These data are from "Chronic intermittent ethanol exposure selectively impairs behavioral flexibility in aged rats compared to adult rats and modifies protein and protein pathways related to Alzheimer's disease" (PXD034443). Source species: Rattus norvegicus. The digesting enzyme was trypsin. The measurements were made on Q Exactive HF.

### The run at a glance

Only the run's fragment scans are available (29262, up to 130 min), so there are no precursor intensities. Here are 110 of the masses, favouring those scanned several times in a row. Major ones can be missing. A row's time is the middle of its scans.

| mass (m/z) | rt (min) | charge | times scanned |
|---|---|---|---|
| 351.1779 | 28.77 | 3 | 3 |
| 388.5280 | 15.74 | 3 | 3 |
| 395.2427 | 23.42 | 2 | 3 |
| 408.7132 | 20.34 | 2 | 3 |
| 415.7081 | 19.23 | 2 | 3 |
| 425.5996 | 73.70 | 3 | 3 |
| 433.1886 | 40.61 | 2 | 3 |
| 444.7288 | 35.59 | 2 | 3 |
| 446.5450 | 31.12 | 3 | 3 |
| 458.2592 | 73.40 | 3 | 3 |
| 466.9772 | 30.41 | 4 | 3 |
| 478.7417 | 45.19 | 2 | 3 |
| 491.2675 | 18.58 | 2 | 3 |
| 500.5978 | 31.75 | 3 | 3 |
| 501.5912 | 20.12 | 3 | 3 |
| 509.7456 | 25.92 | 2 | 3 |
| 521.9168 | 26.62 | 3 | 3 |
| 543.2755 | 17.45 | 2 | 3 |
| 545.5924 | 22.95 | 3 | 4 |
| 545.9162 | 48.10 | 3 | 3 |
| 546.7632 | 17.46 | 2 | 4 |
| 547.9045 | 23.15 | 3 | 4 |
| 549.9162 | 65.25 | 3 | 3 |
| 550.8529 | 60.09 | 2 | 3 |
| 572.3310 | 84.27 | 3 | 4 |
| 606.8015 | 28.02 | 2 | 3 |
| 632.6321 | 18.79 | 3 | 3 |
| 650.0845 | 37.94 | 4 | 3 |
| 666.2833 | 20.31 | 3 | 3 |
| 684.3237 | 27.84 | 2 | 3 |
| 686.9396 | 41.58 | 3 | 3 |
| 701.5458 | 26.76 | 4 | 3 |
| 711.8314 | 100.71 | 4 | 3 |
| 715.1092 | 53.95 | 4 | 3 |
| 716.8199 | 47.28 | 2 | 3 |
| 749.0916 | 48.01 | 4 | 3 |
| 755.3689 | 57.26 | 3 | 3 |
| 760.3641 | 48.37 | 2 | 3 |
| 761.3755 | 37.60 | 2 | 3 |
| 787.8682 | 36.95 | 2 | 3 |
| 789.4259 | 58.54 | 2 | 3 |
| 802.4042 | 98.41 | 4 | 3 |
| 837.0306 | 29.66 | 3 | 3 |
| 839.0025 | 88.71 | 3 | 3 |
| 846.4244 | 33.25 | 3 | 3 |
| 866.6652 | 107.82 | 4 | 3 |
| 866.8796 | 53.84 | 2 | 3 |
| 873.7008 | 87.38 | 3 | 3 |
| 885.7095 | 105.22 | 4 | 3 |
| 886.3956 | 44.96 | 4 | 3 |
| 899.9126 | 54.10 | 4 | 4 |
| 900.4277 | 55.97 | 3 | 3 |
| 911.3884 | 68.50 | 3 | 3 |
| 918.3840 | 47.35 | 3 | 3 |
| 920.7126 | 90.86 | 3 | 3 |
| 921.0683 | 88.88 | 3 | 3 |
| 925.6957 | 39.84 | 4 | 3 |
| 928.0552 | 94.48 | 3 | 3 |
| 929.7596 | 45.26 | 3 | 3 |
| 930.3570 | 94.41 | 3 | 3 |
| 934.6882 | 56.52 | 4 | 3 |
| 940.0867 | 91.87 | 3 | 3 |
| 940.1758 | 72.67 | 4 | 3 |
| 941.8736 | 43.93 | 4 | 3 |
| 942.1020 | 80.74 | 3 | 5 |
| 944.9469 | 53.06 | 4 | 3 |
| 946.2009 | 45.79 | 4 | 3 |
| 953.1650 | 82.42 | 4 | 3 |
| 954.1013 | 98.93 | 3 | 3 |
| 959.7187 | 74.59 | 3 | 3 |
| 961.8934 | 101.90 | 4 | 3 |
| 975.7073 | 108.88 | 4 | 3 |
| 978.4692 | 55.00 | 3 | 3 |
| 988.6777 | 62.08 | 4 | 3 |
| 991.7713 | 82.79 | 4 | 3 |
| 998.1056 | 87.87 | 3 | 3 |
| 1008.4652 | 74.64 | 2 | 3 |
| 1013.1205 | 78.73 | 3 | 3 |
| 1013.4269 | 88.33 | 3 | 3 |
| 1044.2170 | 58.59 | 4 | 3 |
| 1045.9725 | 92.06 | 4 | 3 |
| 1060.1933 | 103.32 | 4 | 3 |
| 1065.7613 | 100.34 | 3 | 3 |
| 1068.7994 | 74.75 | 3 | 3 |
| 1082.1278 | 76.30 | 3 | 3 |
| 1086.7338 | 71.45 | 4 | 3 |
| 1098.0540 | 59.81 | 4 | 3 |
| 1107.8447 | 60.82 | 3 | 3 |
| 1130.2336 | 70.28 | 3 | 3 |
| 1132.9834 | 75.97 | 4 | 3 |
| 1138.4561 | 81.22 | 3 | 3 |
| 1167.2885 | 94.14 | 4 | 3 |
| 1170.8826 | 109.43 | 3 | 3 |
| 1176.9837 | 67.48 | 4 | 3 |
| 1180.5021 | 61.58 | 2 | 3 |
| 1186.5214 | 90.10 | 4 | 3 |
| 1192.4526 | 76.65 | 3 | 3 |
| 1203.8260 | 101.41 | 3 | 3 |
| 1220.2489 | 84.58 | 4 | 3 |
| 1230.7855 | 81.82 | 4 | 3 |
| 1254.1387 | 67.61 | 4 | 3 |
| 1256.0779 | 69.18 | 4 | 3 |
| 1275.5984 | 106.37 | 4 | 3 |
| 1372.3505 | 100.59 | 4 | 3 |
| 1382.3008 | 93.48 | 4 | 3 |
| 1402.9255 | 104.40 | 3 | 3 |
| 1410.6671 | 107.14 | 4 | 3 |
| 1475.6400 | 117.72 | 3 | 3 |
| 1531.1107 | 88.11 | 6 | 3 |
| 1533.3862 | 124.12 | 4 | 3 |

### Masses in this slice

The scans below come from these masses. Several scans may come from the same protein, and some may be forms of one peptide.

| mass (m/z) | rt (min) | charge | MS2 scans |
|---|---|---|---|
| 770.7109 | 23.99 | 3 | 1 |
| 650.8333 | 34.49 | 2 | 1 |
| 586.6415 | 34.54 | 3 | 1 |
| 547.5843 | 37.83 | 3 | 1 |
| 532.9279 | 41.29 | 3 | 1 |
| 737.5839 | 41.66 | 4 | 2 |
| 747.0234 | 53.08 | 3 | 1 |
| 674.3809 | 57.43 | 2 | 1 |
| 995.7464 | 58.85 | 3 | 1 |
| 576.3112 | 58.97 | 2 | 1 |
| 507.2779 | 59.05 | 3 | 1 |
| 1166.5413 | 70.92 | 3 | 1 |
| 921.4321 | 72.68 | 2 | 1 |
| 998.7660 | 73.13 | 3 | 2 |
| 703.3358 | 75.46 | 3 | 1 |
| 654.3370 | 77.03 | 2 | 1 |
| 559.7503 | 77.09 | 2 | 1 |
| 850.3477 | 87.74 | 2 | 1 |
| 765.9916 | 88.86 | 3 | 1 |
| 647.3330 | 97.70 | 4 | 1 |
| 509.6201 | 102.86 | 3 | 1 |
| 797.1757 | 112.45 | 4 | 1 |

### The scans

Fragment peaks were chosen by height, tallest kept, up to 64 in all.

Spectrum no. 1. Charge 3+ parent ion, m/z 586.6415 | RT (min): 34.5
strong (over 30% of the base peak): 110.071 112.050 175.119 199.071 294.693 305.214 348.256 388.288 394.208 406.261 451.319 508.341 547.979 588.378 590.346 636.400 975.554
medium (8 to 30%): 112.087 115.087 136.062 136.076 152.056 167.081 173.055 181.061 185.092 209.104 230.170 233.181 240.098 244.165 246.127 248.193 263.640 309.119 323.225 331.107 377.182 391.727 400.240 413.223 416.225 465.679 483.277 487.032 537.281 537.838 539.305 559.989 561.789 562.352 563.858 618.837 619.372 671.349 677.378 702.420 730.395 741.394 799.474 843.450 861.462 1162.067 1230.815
Candidate: (+304.21)-TPSSTT(+79.97)PNHK(+304.21) (75%); or (+304.21)-TPSST(+79.97)TPNHK(+304.21) (20%)
Too few site-determining ions to place the modification firmly.
Peak labels for the leading candidate: 110.071 [imm. H] | 294.693 [y2^2] | 305.214 [tag ion] | 391.727 [y4-NH3^2] | 400.240 [y4^2] | 406.261 [b1] | 451.319 [y1] | 562.352 [a3] | 588.378 [y2] | 590.346 [b3] | 677.378 [b4] | 702.420 [y3] | 799.474 [y4] | 861.462 [b6-H3PO4]

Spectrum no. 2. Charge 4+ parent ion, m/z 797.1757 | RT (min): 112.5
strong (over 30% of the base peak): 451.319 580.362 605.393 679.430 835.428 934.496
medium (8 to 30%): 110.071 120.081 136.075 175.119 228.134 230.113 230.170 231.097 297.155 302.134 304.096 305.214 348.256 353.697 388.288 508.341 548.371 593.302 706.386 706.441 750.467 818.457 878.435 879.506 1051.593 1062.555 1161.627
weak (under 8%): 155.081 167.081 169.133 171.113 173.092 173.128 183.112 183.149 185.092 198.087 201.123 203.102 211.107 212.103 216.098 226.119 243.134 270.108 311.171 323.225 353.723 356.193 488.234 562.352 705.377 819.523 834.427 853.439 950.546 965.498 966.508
Candidate: (+304.21)-AGC(+57.02)IEVQVQSLDTTVTQTAEAVEK(+304.21) (99%)
Peak labels: 155.081 [internal TA-H2O] | 171.113 [internal AV] | 173.092 [internal TA] | 173.128 [internal SL-CO] | 183.112 [internal SL-H2O] | 185.092 [internal TT-H2O] | 198.087 [internal QS-H2O] | 201.123 [internal SL] | 203.102 [internal TT] | 212.103 [internal TQ-H2O] | 216.098 [internal QS] | 228.134 [internal VQ] | 230.113 [internal TQ] | 243.134 [internal IE] | 302.134 [internal TAE] | 305.214 [tag ion] | 348.256 [a1] | 356.193 [internal QVQ] | 451.319 [y1] | 562.352 [y2-H2O] | 580.362 [y2] | 593.302 [b3] | 679.430 [y3] | 706.386 [b4] | 750.467 [y4] | 835.428 [b5] | 879.506 [y5] | 934.496 [b6] | 950.546 [y6] | 1051.593 [y7] | 1062.555 [b7] | 1161.627 [b8]

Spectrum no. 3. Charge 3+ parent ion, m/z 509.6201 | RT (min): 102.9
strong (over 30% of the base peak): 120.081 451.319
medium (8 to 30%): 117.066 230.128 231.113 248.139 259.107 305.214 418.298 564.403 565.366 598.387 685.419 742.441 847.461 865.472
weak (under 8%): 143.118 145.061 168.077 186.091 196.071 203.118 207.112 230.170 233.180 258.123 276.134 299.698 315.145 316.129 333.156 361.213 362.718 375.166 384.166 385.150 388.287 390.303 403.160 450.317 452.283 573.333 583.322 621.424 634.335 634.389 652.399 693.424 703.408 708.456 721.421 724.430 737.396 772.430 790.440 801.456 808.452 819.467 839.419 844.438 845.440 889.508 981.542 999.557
Candidate: (+304.21)-LFSS(+79.97)SGLK(+304.21) (90%); or (+304.21)-LFS(+79.97)SSGLK(+304.21) (5%)
Too few site-determining ions to place the modification firmly.
Peak labels for the leading candidate: 117.066 [internal SG-CO] | 120.081 [imm. F] | 145.061 [internal SG] | 305.214 [tag ion] | 390.303 [a1] | 418.298 [b1] | 451.319 [y1] | 564.403 [y2] | 565.366 [b2] | 621.424 [y3] | 634.389 [b3-H2O] | 652.399 [b3] | 708.456 [y4] | 721.421 [b4-H3PO4] | 808.452 [b5-H3PO4] | 865.472 [b6-H3PO4]

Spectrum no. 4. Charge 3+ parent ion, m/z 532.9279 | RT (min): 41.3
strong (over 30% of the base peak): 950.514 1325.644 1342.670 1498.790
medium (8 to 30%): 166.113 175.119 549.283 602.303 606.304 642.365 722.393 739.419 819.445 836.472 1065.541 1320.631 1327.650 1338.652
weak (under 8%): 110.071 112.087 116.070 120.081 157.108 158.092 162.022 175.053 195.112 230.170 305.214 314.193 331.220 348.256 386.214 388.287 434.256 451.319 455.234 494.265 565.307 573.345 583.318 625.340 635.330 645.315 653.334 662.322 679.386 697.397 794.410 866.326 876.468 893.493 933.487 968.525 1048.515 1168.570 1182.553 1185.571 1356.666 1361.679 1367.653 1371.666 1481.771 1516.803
Candidate: (+304.21)-EDGGPPS(+79.97)LERR (99%)
Peak labels: 112.087 [imm. R-NH3] | 157.108 [y1-H2O] | 158.092 [y1-NH3] | 166.113 [y2^2] | 175.119 [y1] | 305.214 [tag ion] | 314.193 [y2-NH3] | 331.220 [y2] | 434.256 [b1] | 549.283 [b2] | 573.345 [y4] | 606.304 [b3] | 642.365 [y5-H3PO4] | 645.315 [b4-H2O] | 739.419 [y6-H3PO4] | 836.472 [y7-H3PO4] | 893.493 [y8-H3PO4] | 950.514 [y9-H3PO4] | 1065.541 [y10-H3PO4] | 1168.570 [b9-H3PO4]

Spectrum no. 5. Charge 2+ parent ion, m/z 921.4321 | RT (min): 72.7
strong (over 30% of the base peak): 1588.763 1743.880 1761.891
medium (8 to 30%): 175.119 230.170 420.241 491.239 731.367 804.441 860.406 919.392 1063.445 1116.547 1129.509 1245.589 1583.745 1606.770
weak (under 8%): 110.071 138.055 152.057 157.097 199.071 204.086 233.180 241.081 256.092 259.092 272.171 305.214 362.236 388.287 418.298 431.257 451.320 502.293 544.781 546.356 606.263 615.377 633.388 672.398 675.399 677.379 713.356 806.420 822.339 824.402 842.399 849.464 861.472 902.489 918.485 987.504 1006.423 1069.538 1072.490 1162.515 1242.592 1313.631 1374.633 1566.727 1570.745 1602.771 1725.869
Candidate: (+304.21)-GS(+79.97)ALGPDEAGGELER (99%)
Peak labels: 175.119 [y1] | 305.214 [tag ion] | 362.236 [b1] | 431.257 [b2-H3PO4] | 502.293 [b3-H3PO4] | 615.377 [b4-H3PO4] | 672.398 [b5-H3PO4] | 713.356 [b4] | 731.367 [y7] | 842.399 [y8-H2O] | 860.406 [y8] | 1072.490 [y10] | 1129.509 [y11] | 1242.592 [y12] | 1313.631 [y13]

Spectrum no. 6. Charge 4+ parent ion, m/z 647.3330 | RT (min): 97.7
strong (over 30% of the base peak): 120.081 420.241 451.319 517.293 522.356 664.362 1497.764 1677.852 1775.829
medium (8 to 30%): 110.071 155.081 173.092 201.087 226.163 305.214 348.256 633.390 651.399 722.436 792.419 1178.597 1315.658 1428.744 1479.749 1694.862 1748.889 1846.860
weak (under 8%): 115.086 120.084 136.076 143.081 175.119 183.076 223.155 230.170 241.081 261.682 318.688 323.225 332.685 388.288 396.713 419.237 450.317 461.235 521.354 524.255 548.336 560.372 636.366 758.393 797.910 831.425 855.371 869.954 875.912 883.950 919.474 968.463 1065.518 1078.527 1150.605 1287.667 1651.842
Candidate: (+304.21)-DPFQESGLHLS(+79.97)PTAAEAK(+304.21) (80%); or (+304.21)-DPFQESGLHLSPT(+79.97)AAEAK(+304.21) (20%)
Too few site-determining ions to place the modification firmly.
Peak labels for the leading candidate: 110.071 [imm. H] | 115.086 [internal AA-CO] | 120.081 [imm. F] | 143.081 [internal AA] | 155.081 [internal TA-H2O] | 173.092 [internal TA] | 183.076 [internal AE-H2O] | 201.087 [internal AE] | 226.163 [y1^2] | 261.682 [y2^2] | 305.214 [tag ion] | 420.241 [b1] | 451.319 [y1] | 517.293 [b2] | 522.356 [y2] | 633.390 [y3-H2O] | 636.366 [a3] | 651.399 [y3] | 664.362 [b3] | 722.436 [y4] | 792.419 [b4] | 797.910 [b12-H3PO4^2] | 883.950 [b14-H3PO4^2] | 919.474 [b15-H3PO4^2] | 968.463 [b15^2] | 1065.518 [b7] | 1150.605 [a8] | 1178.597 [b8] | 1287.667 [a9] | 1315.658 [b9] | 1428.744 [b10] | 1497.764 [b11-H3PO4] | 1775.829 [b13-H2O] | 1846.860 [b14-H2O]

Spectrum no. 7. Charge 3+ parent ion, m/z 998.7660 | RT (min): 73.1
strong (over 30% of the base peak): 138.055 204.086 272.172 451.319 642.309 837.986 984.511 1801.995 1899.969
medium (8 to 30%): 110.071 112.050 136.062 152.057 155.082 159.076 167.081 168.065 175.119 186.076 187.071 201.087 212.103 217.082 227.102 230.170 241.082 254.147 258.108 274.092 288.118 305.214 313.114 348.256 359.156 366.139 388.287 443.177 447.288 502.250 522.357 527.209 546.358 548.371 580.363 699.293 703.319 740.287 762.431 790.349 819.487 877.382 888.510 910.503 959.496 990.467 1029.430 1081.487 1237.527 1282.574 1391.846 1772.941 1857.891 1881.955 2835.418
Candidate: (+304.21)-AAVSEQDS(+79.97)LN(+0.98)NNESC(+57.02)LSSC(+57.02)EAAPR (25%); or (+304.21)-AAVSEQDS(+79.97)LNNNESC(+57.02)LSSC(+57.02)EAAPR at M+1 (25%); or (+304.21)-AAVSEQDS(+79.97)LNN(+0.98)NESC(+57.02)LSSC(+57.02)EAAPR (20%); or (+304.21)-AAVSEQDS(+79.97)LNNN(+0.98)ESC(+57.02)LSSC(+57.02)EAAPR (15%)
The extra dalton could be deamidation or an isotope peak.
Peak labels for the leading candidate: 175.119 [y1] | 272.172 [y2] | 305.214 [tag ion] | 348.256 [a1] | 447.288 [b2] | 546.358 [b3] | 703.319 [y6] | 762.431 [b5] | 790.349 [y7] | 877.382 [y8] | 990.467 [y9] | 1237.527 [y11]

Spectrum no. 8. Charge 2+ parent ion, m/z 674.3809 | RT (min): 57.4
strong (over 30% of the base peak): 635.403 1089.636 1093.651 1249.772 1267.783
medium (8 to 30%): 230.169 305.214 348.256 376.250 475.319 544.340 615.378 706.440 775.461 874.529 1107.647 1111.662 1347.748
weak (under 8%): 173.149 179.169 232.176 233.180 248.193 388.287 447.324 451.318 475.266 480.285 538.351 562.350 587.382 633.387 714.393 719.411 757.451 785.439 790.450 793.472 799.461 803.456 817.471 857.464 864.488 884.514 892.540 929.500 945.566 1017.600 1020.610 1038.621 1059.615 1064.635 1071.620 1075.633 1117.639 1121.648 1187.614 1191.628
Candidate: (+304.21)-AVS(+79.97)APSK(+304.21) (99%)
Peak labels: 305.214 [tag ion] | 348.256 [a1] | 376.250 [b1] | 447.324 [a2] | 451.318 [y1] | 475.319 [b2] | 538.351 [y2] | 544.340 [b3-H3PO4] | 615.378 [b4-H3PO4] | 635.403 [y3] | 706.440 [y4] | 775.461 [y5-H3PO4] | 799.461 [b6-H3PO4] | 874.529 [y6-H3PO4] | 1347.748 [p]

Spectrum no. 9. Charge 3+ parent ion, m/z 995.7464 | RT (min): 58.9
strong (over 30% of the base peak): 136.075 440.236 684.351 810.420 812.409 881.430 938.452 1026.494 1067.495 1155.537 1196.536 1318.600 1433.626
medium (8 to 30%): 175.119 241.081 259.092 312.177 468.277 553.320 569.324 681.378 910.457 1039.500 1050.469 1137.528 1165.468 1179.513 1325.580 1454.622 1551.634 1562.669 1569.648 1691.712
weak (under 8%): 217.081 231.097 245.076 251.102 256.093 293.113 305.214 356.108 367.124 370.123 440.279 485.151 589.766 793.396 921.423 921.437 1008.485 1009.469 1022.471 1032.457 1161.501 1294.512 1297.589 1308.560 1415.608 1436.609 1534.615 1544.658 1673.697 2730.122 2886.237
Candidate: (+304.21)-YTDQS(+79.97)GEEEEDYESEEQIQHR (99%)
Peak labels: 136.075 [imm. Y] | 175.119 [y1] | 217.081 [internal TD] | 231.097 [internal EE-CO] | 241.081 [internal EE-H2O] | 245.076 [internal ED] | 259.092 [internal EE] | 293.113 [internal YE] | 305.214 [tag ion] | 312.177 [y2] | 440.236 [y3] | 440.279 [a1] | 468.277 [b1] | 553.320 [y4] | 569.324 [b2] | 681.378 [y5] | 684.351 [b3] | 793.396 [y6-NH3] | 810.420 [y6] | 812.409 [b4] | 881.430 [b5-H3PO4] | 938.452 [b6-H3PO4] | 1008.485 [y8-H2O] | 1009.469 [y8-NH3] | 1026.494 [y8] | 1067.495 [b7-H3PO4] | 1137.528 [y9-H2O] | 1155.537 [y9] | 1165.468 [b7] | 1196.536 [b8-H3PO4] | 1294.512 [b8] | 1318.600 [y10] | 1325.580 [b9-H3PO4] | 1415.608 [y11-H2O] | 1433.626 [y11] | 1454.622 [b10-H3PO4] | 1544.658 [y12-H2O] | 1562.669 [y12] | 1569.648 [b11-H3PO4] | 1673.697 [y13-H2O] | 1691.712 [y13]

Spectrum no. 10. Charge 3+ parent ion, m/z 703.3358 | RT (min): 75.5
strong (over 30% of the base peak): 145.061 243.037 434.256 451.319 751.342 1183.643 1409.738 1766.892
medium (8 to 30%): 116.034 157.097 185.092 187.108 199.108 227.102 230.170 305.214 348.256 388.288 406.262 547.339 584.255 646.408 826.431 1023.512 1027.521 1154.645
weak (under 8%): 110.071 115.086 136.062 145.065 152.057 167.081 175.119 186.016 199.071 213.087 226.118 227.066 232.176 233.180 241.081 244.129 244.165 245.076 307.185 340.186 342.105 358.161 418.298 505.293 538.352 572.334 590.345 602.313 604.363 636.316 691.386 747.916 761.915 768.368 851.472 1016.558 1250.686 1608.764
Candidate: (+304.21)-ESDDK(+304.21)PEIEDVGS(+79.97) (99%)
Peak labels: 145.061 [y2-H3PO4] | 157.097 [internal VG] | 186.016 [y1] | 199.108 [internal PE-CO] | 227.066 [internal ED-H2O] | 227.102 [internal PE] | 243.037 [y2] | 244.129 [y3-H3PO4] | 245.076 [internal ED] | 305.214 [tag ion] | 340.186 [internal PEI] | 342.105 [y3] | 358.161 [internal IED] | 406.262 [a1] | 434.256 [b1] | 584.255 [internal PEIED] | 636.316 [b3] | 751.342 [b4] | 761.915 [b8^2] | 826.431 [b9^2] | 1183.643 [b5] | 1409.738 [b7] | 1766.892 [b10]

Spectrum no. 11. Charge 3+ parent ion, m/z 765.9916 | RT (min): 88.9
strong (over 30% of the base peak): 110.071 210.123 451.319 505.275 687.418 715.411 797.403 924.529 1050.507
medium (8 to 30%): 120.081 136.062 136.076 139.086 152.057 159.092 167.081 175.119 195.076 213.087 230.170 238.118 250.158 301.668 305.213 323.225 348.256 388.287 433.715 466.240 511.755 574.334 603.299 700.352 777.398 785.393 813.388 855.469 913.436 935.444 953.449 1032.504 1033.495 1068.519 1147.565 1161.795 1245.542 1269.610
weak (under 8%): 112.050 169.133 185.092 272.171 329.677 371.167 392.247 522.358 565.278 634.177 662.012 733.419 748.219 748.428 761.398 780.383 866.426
Candidate: (+304.21)-MS(+79.97)PLAS(+79.97)PPSS(+79.97)PPHYQR (99%)
Peak labels: 110.071 [imm. H] | 136.076 [imm. Y] | 175.119 [y1] | 305.213 [tag ion] | 433.715 [y7-H3PO4^2] | 466.240 [y3] | 505.275 [b2-H3PO4] | 603.299 [y4] | 700.352 [y5] | 715.411 [b4-H3PO4] | 780.383 [y6-NH3] | 785.393 [a4] | 797.403 [y6] | 813.388 [b4] | 953.449 [b6-H3PO4] | 1050.507 [b7-H3PO4]

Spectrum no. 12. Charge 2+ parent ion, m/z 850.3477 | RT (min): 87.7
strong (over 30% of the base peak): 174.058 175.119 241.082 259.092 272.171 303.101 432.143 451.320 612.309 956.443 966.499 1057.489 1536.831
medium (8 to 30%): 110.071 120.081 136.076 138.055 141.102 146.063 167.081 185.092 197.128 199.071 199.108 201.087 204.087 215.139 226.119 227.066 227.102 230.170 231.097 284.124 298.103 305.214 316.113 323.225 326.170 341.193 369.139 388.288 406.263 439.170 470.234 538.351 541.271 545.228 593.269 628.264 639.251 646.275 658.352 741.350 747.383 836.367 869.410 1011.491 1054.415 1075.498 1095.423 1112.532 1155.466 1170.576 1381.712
Candidate: (+42.01)-MEEITSQEAAES(+79.97)PR (99%)
Peak labels: 146.063 [a1] | 174.058 [b1] | 175.119 [y1] | 197.128 [internal IT-H2O] | 201.087 [internal EA] | 215.139 [internal IT] | 231.097 [internal EE-CO] | 241.082 [internal EE-H2O] | 259.092 [internal EE] | 272.171 [y2] | 303.101 [b2] | 341.193 [y3-H3PO4] | 432.143 [b3] | 439.170 [y3] | 470.234 [y4-H3PO4] | 541.271 [y5-H3PO4] | 545.228 [b4] | 612.309 [y6-H3PO4] | 628.264 [b5-H2O] | 639.251 [y5] | 646.275 [b5] | 741.350 [y7-H3PO4] | 869.410 [y8-H3PO4] | 956.443 [y9-H3PO4] | 1054.415 [y9] | 1057.489 [y10-H3PO4] | 1155.466 [y10] | 1170.576 [y11-H3PO4]

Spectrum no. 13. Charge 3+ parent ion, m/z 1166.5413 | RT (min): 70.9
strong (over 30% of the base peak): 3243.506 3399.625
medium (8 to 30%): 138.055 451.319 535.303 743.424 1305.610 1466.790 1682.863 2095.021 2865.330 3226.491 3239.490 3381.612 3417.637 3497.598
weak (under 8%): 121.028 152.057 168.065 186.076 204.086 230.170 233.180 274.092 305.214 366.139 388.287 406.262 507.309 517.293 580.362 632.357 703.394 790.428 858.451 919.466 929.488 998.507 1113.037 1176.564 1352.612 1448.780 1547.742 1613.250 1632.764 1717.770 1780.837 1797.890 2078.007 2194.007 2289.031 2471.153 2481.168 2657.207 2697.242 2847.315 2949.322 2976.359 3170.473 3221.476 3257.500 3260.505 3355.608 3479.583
Candidate: (+304.21)-TEPASEEQEPAEDTDQARLS(+79.97)ADYEK(+304.21) (99%)
Peak labels: 305.214 [tag ion] | 406.262 [b1] | 451.319 [y1] | 507.309 [a2] | 517.293 [b2-H2O] | 535.303 [b2] | 580.362 [y2] | 632.357 [b3] | 703.394 [b4] | 743.424 [y3] | 790.428 [b5] | 858.451 [y4] | 919.466 [b6] | 929.488 [y5] | 998.507 [y6-H3PO4] | 1176.564 [b8] | 1305.610 [b9] | 1466.790 [y10-H3PO4] | 1547.742 [y10-NH3] | 1682.863 [y12-H3PO4] | 1717.770 [b13] | 1780.837 [y12] | 1797.890 [y13-H3PO4] | 2095.021 [y16-H3PO4] | 2289.031 [b18] | 2471.153 [b20-H3PO4] | 2481.168 [y19-H3PO4] | 2657.207 [b22-H3PO4] | 2697.242 [y21-H3PO4] | 2865.330 [y23-H3PO4] | 2949.322 [b24-H3PO4] | 3497.598 [p]

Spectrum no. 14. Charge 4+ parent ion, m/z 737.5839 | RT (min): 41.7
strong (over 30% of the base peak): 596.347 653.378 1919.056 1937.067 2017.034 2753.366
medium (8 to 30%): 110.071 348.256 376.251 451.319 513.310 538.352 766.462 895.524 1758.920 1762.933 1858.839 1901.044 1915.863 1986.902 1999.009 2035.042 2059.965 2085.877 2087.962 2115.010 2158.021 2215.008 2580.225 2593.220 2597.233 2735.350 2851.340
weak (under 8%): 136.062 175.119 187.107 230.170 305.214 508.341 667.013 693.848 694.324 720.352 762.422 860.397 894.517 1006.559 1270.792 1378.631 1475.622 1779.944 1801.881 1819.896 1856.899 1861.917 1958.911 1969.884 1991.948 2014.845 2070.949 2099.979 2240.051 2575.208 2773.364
Candidate: (+304.21)-AHT(+79.97)PS(+79.97)GDEQEREHN(+0.98)GALDSK(+304.21) (80%); or (+304.21)-AHT(+79.97)PS(+79.97)GDEQEREHNGALDSK(+304.21) at M+1 (5%)
The extra dalton could be deamidation or an isotope peak.
Peak labels for the leading candidate: 110.071 [imm. H] | 305.214 [tag ion] | 348.256 [a1] | 376.251 [b1] | 451.319 [y1] | 513.310 [b2] | 538.352 [y2] | 596.347 [b3-H3PO4] | 653.378 [y3] | 694.324 [b3] | 766.462 [y4] | 860.397 [b5-H3PO4] | 894.517 [y6]

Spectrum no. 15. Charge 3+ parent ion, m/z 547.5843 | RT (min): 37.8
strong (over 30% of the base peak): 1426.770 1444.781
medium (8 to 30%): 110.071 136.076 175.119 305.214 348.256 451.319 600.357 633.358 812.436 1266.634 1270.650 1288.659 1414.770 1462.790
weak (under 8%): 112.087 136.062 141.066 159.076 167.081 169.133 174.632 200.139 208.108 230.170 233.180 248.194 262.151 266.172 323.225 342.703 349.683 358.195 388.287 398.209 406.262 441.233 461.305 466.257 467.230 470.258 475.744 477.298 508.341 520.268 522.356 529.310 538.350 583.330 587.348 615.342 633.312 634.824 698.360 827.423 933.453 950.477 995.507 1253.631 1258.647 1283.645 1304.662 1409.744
Candidate: (+304.21)-TASS(+79.97)PDS(+79.97)LRSR (75%); or (+304.21)-TAS(+79.97)SPDS(+79.97)LRSR (25%)
Too few site-determining ions to place the modification firmly.
Peak labels for the leading candidate: 112.087 [imm. R-NH3] | 175.119 [y1] | 262.151 [y2] | 266.172 [y4^2] | 305.214 [tag ion] | 358.195 [y6-H3PO4^2] | 406.262 [b1] | 477.298 [b2] | 600.357 [y5-H3PO4] | 633.358 [b4-H3PO4] | 812.436 [y7-H3PO4]

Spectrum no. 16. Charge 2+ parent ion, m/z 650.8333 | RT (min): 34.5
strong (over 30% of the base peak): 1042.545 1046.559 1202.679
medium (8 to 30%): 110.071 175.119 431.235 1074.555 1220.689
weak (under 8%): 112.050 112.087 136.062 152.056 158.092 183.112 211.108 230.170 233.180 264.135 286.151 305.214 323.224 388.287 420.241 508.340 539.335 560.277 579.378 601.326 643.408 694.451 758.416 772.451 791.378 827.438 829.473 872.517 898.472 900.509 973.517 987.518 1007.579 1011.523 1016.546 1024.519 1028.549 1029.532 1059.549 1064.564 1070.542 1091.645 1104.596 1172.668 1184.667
Candidate: (+42.01)-S(+79.97)VK(+304.21)EGAQR (90%)
Peak labels: 112.087 [imm. R-NH3] | 158.092 [y1-NH3] | 175.119 [y1] | 211.108 [b2-H3PO4] | 286.151 [y2-NH3] | 305.214 [tag ion] | 431.235 [y4] | 560.277 [y5] | 643.408 [b3-H3PO4] | 772.451 [b4-H3PO4] | 829.473 [b5-H3PO4] | 900.509 [b6-H3PO4] | 1091.645 [y7]

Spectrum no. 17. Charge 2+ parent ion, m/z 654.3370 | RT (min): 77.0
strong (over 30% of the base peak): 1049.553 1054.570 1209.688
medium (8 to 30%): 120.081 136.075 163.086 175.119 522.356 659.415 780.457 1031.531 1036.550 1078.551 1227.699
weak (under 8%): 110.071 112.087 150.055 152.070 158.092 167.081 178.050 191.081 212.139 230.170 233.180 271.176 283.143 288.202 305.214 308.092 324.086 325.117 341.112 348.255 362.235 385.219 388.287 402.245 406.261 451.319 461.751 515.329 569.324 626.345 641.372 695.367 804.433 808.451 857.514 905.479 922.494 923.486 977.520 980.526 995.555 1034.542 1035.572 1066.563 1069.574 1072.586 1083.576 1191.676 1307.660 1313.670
Candidate: (+304.21)-TYGS(+79.97)INLR (90%)
Peak labels: 112.087 [imm. R-NH3] | 136.075 [imm. Y] | 158.092 [y1-NH3] | 175.119 [y1] | 271.176 [y2-NH3] | 288.202 [y2] | 305.214 [tag ion] | 385.219 [y3-NH3] | 402.245 [y3] | 406.261 [b1] | 515.329 [y4] | 569.324 [b2] | 626.345 [b3] | 641.372 [y6-H3PO4] | 695.367 [b4-H3PO4] | 804.433 [y7-H3PO4] | 808.451 [b5-H3PO4] | 922.494 [b6-H3PO4] | 1035.572 [b7-H3PO4] | 1307.660 [p]

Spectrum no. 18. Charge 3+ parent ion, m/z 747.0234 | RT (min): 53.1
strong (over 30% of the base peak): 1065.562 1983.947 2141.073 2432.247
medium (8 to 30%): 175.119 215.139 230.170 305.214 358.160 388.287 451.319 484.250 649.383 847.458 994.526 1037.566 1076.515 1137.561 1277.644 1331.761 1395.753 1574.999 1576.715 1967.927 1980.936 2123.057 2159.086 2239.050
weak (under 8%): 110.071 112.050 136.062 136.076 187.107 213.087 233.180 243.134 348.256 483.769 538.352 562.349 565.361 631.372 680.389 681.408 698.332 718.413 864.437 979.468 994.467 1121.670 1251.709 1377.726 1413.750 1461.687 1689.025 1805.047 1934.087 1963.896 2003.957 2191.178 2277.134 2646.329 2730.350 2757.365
Candidate: (+304.21)-RQEEFAPDS(+79.97)DDNK(+304.21) (99%)
Peak labels: 305.214 [tag ion] | 451.319 [y1] | 565.361 [y2] | 680.389 [y3] | 718.413 [b3] | 847.458 [b4] | 864.437 [y5-H3PO4] | 979.468 [y6-H3PO4] | 994.526 [b5] | 1037.566 [a6] | 1065.562 [b6] | 1076.515 [y7-H3PO4] | 1277.644 [b8] | 1461.687 [b10-H3PO4] | 1576.715 [b11-H3PO4] | 2239.050 [p]

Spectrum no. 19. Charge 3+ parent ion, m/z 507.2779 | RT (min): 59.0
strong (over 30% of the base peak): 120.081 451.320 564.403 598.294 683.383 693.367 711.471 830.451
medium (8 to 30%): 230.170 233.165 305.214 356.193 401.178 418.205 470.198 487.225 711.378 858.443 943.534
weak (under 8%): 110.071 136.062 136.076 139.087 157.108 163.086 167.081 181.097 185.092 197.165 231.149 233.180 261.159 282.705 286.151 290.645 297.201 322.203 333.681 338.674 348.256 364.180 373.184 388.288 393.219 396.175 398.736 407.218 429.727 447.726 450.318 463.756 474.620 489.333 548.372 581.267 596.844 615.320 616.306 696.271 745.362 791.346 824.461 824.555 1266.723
Candidate: not identified

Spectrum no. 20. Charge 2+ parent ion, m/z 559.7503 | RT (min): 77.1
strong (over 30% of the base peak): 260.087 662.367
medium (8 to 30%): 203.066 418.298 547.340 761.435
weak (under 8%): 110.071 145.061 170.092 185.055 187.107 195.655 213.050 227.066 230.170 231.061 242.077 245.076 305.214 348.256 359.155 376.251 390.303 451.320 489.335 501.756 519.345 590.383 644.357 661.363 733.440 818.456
Candidate: (+304.21)-IEDVGS(+79.97)D (98%)
Peak labels: 203.066 [y2-H3PO4] | 227.066 [internal ED-H2O] | 245.076 [internal ED] | 260.087 [y3-H3PO4] | 305.214 [tag ion] | 359.155 [y4-H3PO4] | 390.303 [a1] | 418.298 [b1] | 519.345 [a2] | 547.340 [b2] | 644.357 [b3-H2O] | 662.367 [b3] | 733.440 [a4] | 761.435 [b4] | 818.456 [b5]

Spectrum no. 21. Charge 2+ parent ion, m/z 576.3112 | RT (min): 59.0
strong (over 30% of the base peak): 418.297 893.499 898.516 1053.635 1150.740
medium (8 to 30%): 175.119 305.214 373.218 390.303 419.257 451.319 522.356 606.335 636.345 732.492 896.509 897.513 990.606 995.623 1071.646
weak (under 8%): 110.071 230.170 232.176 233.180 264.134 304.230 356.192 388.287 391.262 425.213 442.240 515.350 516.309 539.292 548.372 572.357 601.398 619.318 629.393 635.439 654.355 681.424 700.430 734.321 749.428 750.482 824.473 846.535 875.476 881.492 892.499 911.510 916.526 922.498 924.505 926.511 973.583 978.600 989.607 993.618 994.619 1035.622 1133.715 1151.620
Candidate: (+304.21)-LPPS(+79.97)PTR (98%)
Peak labels: 175.119 [y1] | 305.214 [tag ion] | 356.192 [y3-NH3] | 373.218 [y3] | 390.303 [a1] | 418.297 [b1] | 442.240 [y4-H3PO4] | 515.350 [b2] | 539.292 [y5-H3PO4] | 636.345 [y6-H3PO4] | 681.424 [b4-H3PO4] | 734.321 [y6]

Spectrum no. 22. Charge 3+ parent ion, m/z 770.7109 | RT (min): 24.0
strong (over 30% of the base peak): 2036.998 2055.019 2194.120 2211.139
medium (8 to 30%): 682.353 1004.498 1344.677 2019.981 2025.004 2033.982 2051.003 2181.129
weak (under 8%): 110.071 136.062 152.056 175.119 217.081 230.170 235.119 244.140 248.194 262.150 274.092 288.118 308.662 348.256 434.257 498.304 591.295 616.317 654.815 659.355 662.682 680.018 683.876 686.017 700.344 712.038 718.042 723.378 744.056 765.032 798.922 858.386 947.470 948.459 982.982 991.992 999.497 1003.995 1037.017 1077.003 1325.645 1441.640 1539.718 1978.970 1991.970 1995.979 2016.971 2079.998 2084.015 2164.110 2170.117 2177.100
Candidate: (+304.21)-EK(+304.21)EQNETEERS(+79.97)SR (80%); or (+304.21)-EK(+304.21)EQNETEERSS(+79.97)R (10%)
Too few site-determining ions to place the modification firmly.
Peak labels for the leading candidate: 175.119 [y1] | 244.140 [y2-H2O] | 262.150 [y2] | 308.662 [y5-H3PO4^2] | 434.257 [b1] | 498.304 [b3^2] | 616.317 [y5-H3PO4] | 683.876 [b6^2] | 765.032 [p-NH3^3] | 798.922 [b8^2]

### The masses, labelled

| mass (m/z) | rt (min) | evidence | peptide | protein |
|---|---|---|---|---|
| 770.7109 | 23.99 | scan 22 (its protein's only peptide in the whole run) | (+304.21)-EK(+304.21)EQNETEERS(+79.97)SR (site uncertain) | Zfp638 (rests on one peptide) |
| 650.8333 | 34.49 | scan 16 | (+42.01)-S(+79.97)VK(+304.21)EGAQR | Inf2 |
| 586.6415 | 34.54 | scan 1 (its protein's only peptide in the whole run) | (+304.21)-TPSSTT(+79.97)PNHK(+304.21) (site uncertain) | Ciz1 (rests on one peptide) |
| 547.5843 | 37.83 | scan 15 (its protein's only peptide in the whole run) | (+304.21)-TASS(+79.97)PDS(+79.97)LRSR (site uncertain) | Plxna1 (rests on one peptide) |
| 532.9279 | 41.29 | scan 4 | (+304.21)-EDGGPPS(+79.97)LERR | Inf2 |
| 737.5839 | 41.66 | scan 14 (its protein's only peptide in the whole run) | (+304.21)-AHT(+79.97)PS(+79.97)GDEQEREHN(+0.98)GALDSK(+304.21) (uncertain) | Srpk1 (rests on one peptide) |
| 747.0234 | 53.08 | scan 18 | (+304.21)-RQEEFAPDS(+79.97)DDNK(+304.21) | Inf2 |
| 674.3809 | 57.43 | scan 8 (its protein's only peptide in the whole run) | (+304.21)-AVS(+79.97)APSK(+304.21) | Tiam1 (rests on one peptide) |
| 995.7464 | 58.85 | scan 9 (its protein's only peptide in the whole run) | (+304.21)-YTDQS(+79.97)GEEEEDYESEEQIQHR | Coq9 (rests on one peptide) |
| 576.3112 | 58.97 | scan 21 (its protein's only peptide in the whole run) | (+304.21)-LPPS(+79.97)PTR | Mvb12b (rests on one peptide) |
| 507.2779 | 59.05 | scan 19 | no label | - |
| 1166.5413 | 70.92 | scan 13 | (+304.21)-TEPASEEQEPAEDTDQARLS(+79.97)ADYEK(+304.21) | Akap12 |
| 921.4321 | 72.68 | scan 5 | (+304.21)-GS(+79.97)ALGPDEAGGELER | Ppfia3 |
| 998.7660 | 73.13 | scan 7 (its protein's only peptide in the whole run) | (+304.21)-AAVSEQDS(+79.97)LN(+0.98)NNESC(+57.02)LSSC(+57.02)EAAPR (uncertain) | Cnst (rests on one peptide) |
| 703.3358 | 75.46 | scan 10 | (+304.21)-ESDDK(+304.21)PEIEDVGS(+79.97) | Hsp90aa1 |
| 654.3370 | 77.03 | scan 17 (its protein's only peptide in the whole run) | (+304.21)-TYGS(+79.97)INLR | Tmem74b (rests on one peptide) |
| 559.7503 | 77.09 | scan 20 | (+304.21)-IEDVGS(+79.97)D | Hsp90aa1 (or a close relative) |
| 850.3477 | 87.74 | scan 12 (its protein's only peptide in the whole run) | (+42.01)-MEEITSQEAAES(+79.97)PR | Zfp655 (rests on one peptide) |
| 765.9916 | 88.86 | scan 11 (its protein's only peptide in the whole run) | (+304.21)-MS(+79.97)PLAS(+79.97)PPSS(+79.97)PPHYQR | Reps2 (rests on one peptide) |
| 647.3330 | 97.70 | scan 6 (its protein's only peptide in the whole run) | (+304.21)-DPFQESGLHLS(+79.97)PTAAEAK(+304.21) (site uncertain) | Nherf2 (rests on one peptide) |
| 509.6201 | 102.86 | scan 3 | (+304.21)-LFSS(+79.97)SGLK(+304.21) (site uncertain) | Akap12 |
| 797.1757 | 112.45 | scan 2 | (+304.21)-AGC(+57.02)IEVQVQSLDTTVTQTAEAVEK(+304.21) | Akap12 |

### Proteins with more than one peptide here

- Scans 2, 3 and 13: 3 peptides of A-kinase anchor protein 12 (Akap12, Q5QD51). These scans cover residues 331-355, 505-512 and 1361-1384 of its 1687 residues.
- Scans 4, 16 and 18: 3 peptides of Inverted formin 2 (Inf2, A0ABK0LVR6). These scans cover residues 27-34, 1105-1115 and 1266-1278 of its 1286 residues.
- Scans 10 and 20: 2 peptides of Heat shock protein HSP 90-alpha (Hsp90aa1, P82995). These scans cover residues 251-264 of its 733 residues. 1 of the peptides could also come from a close relative.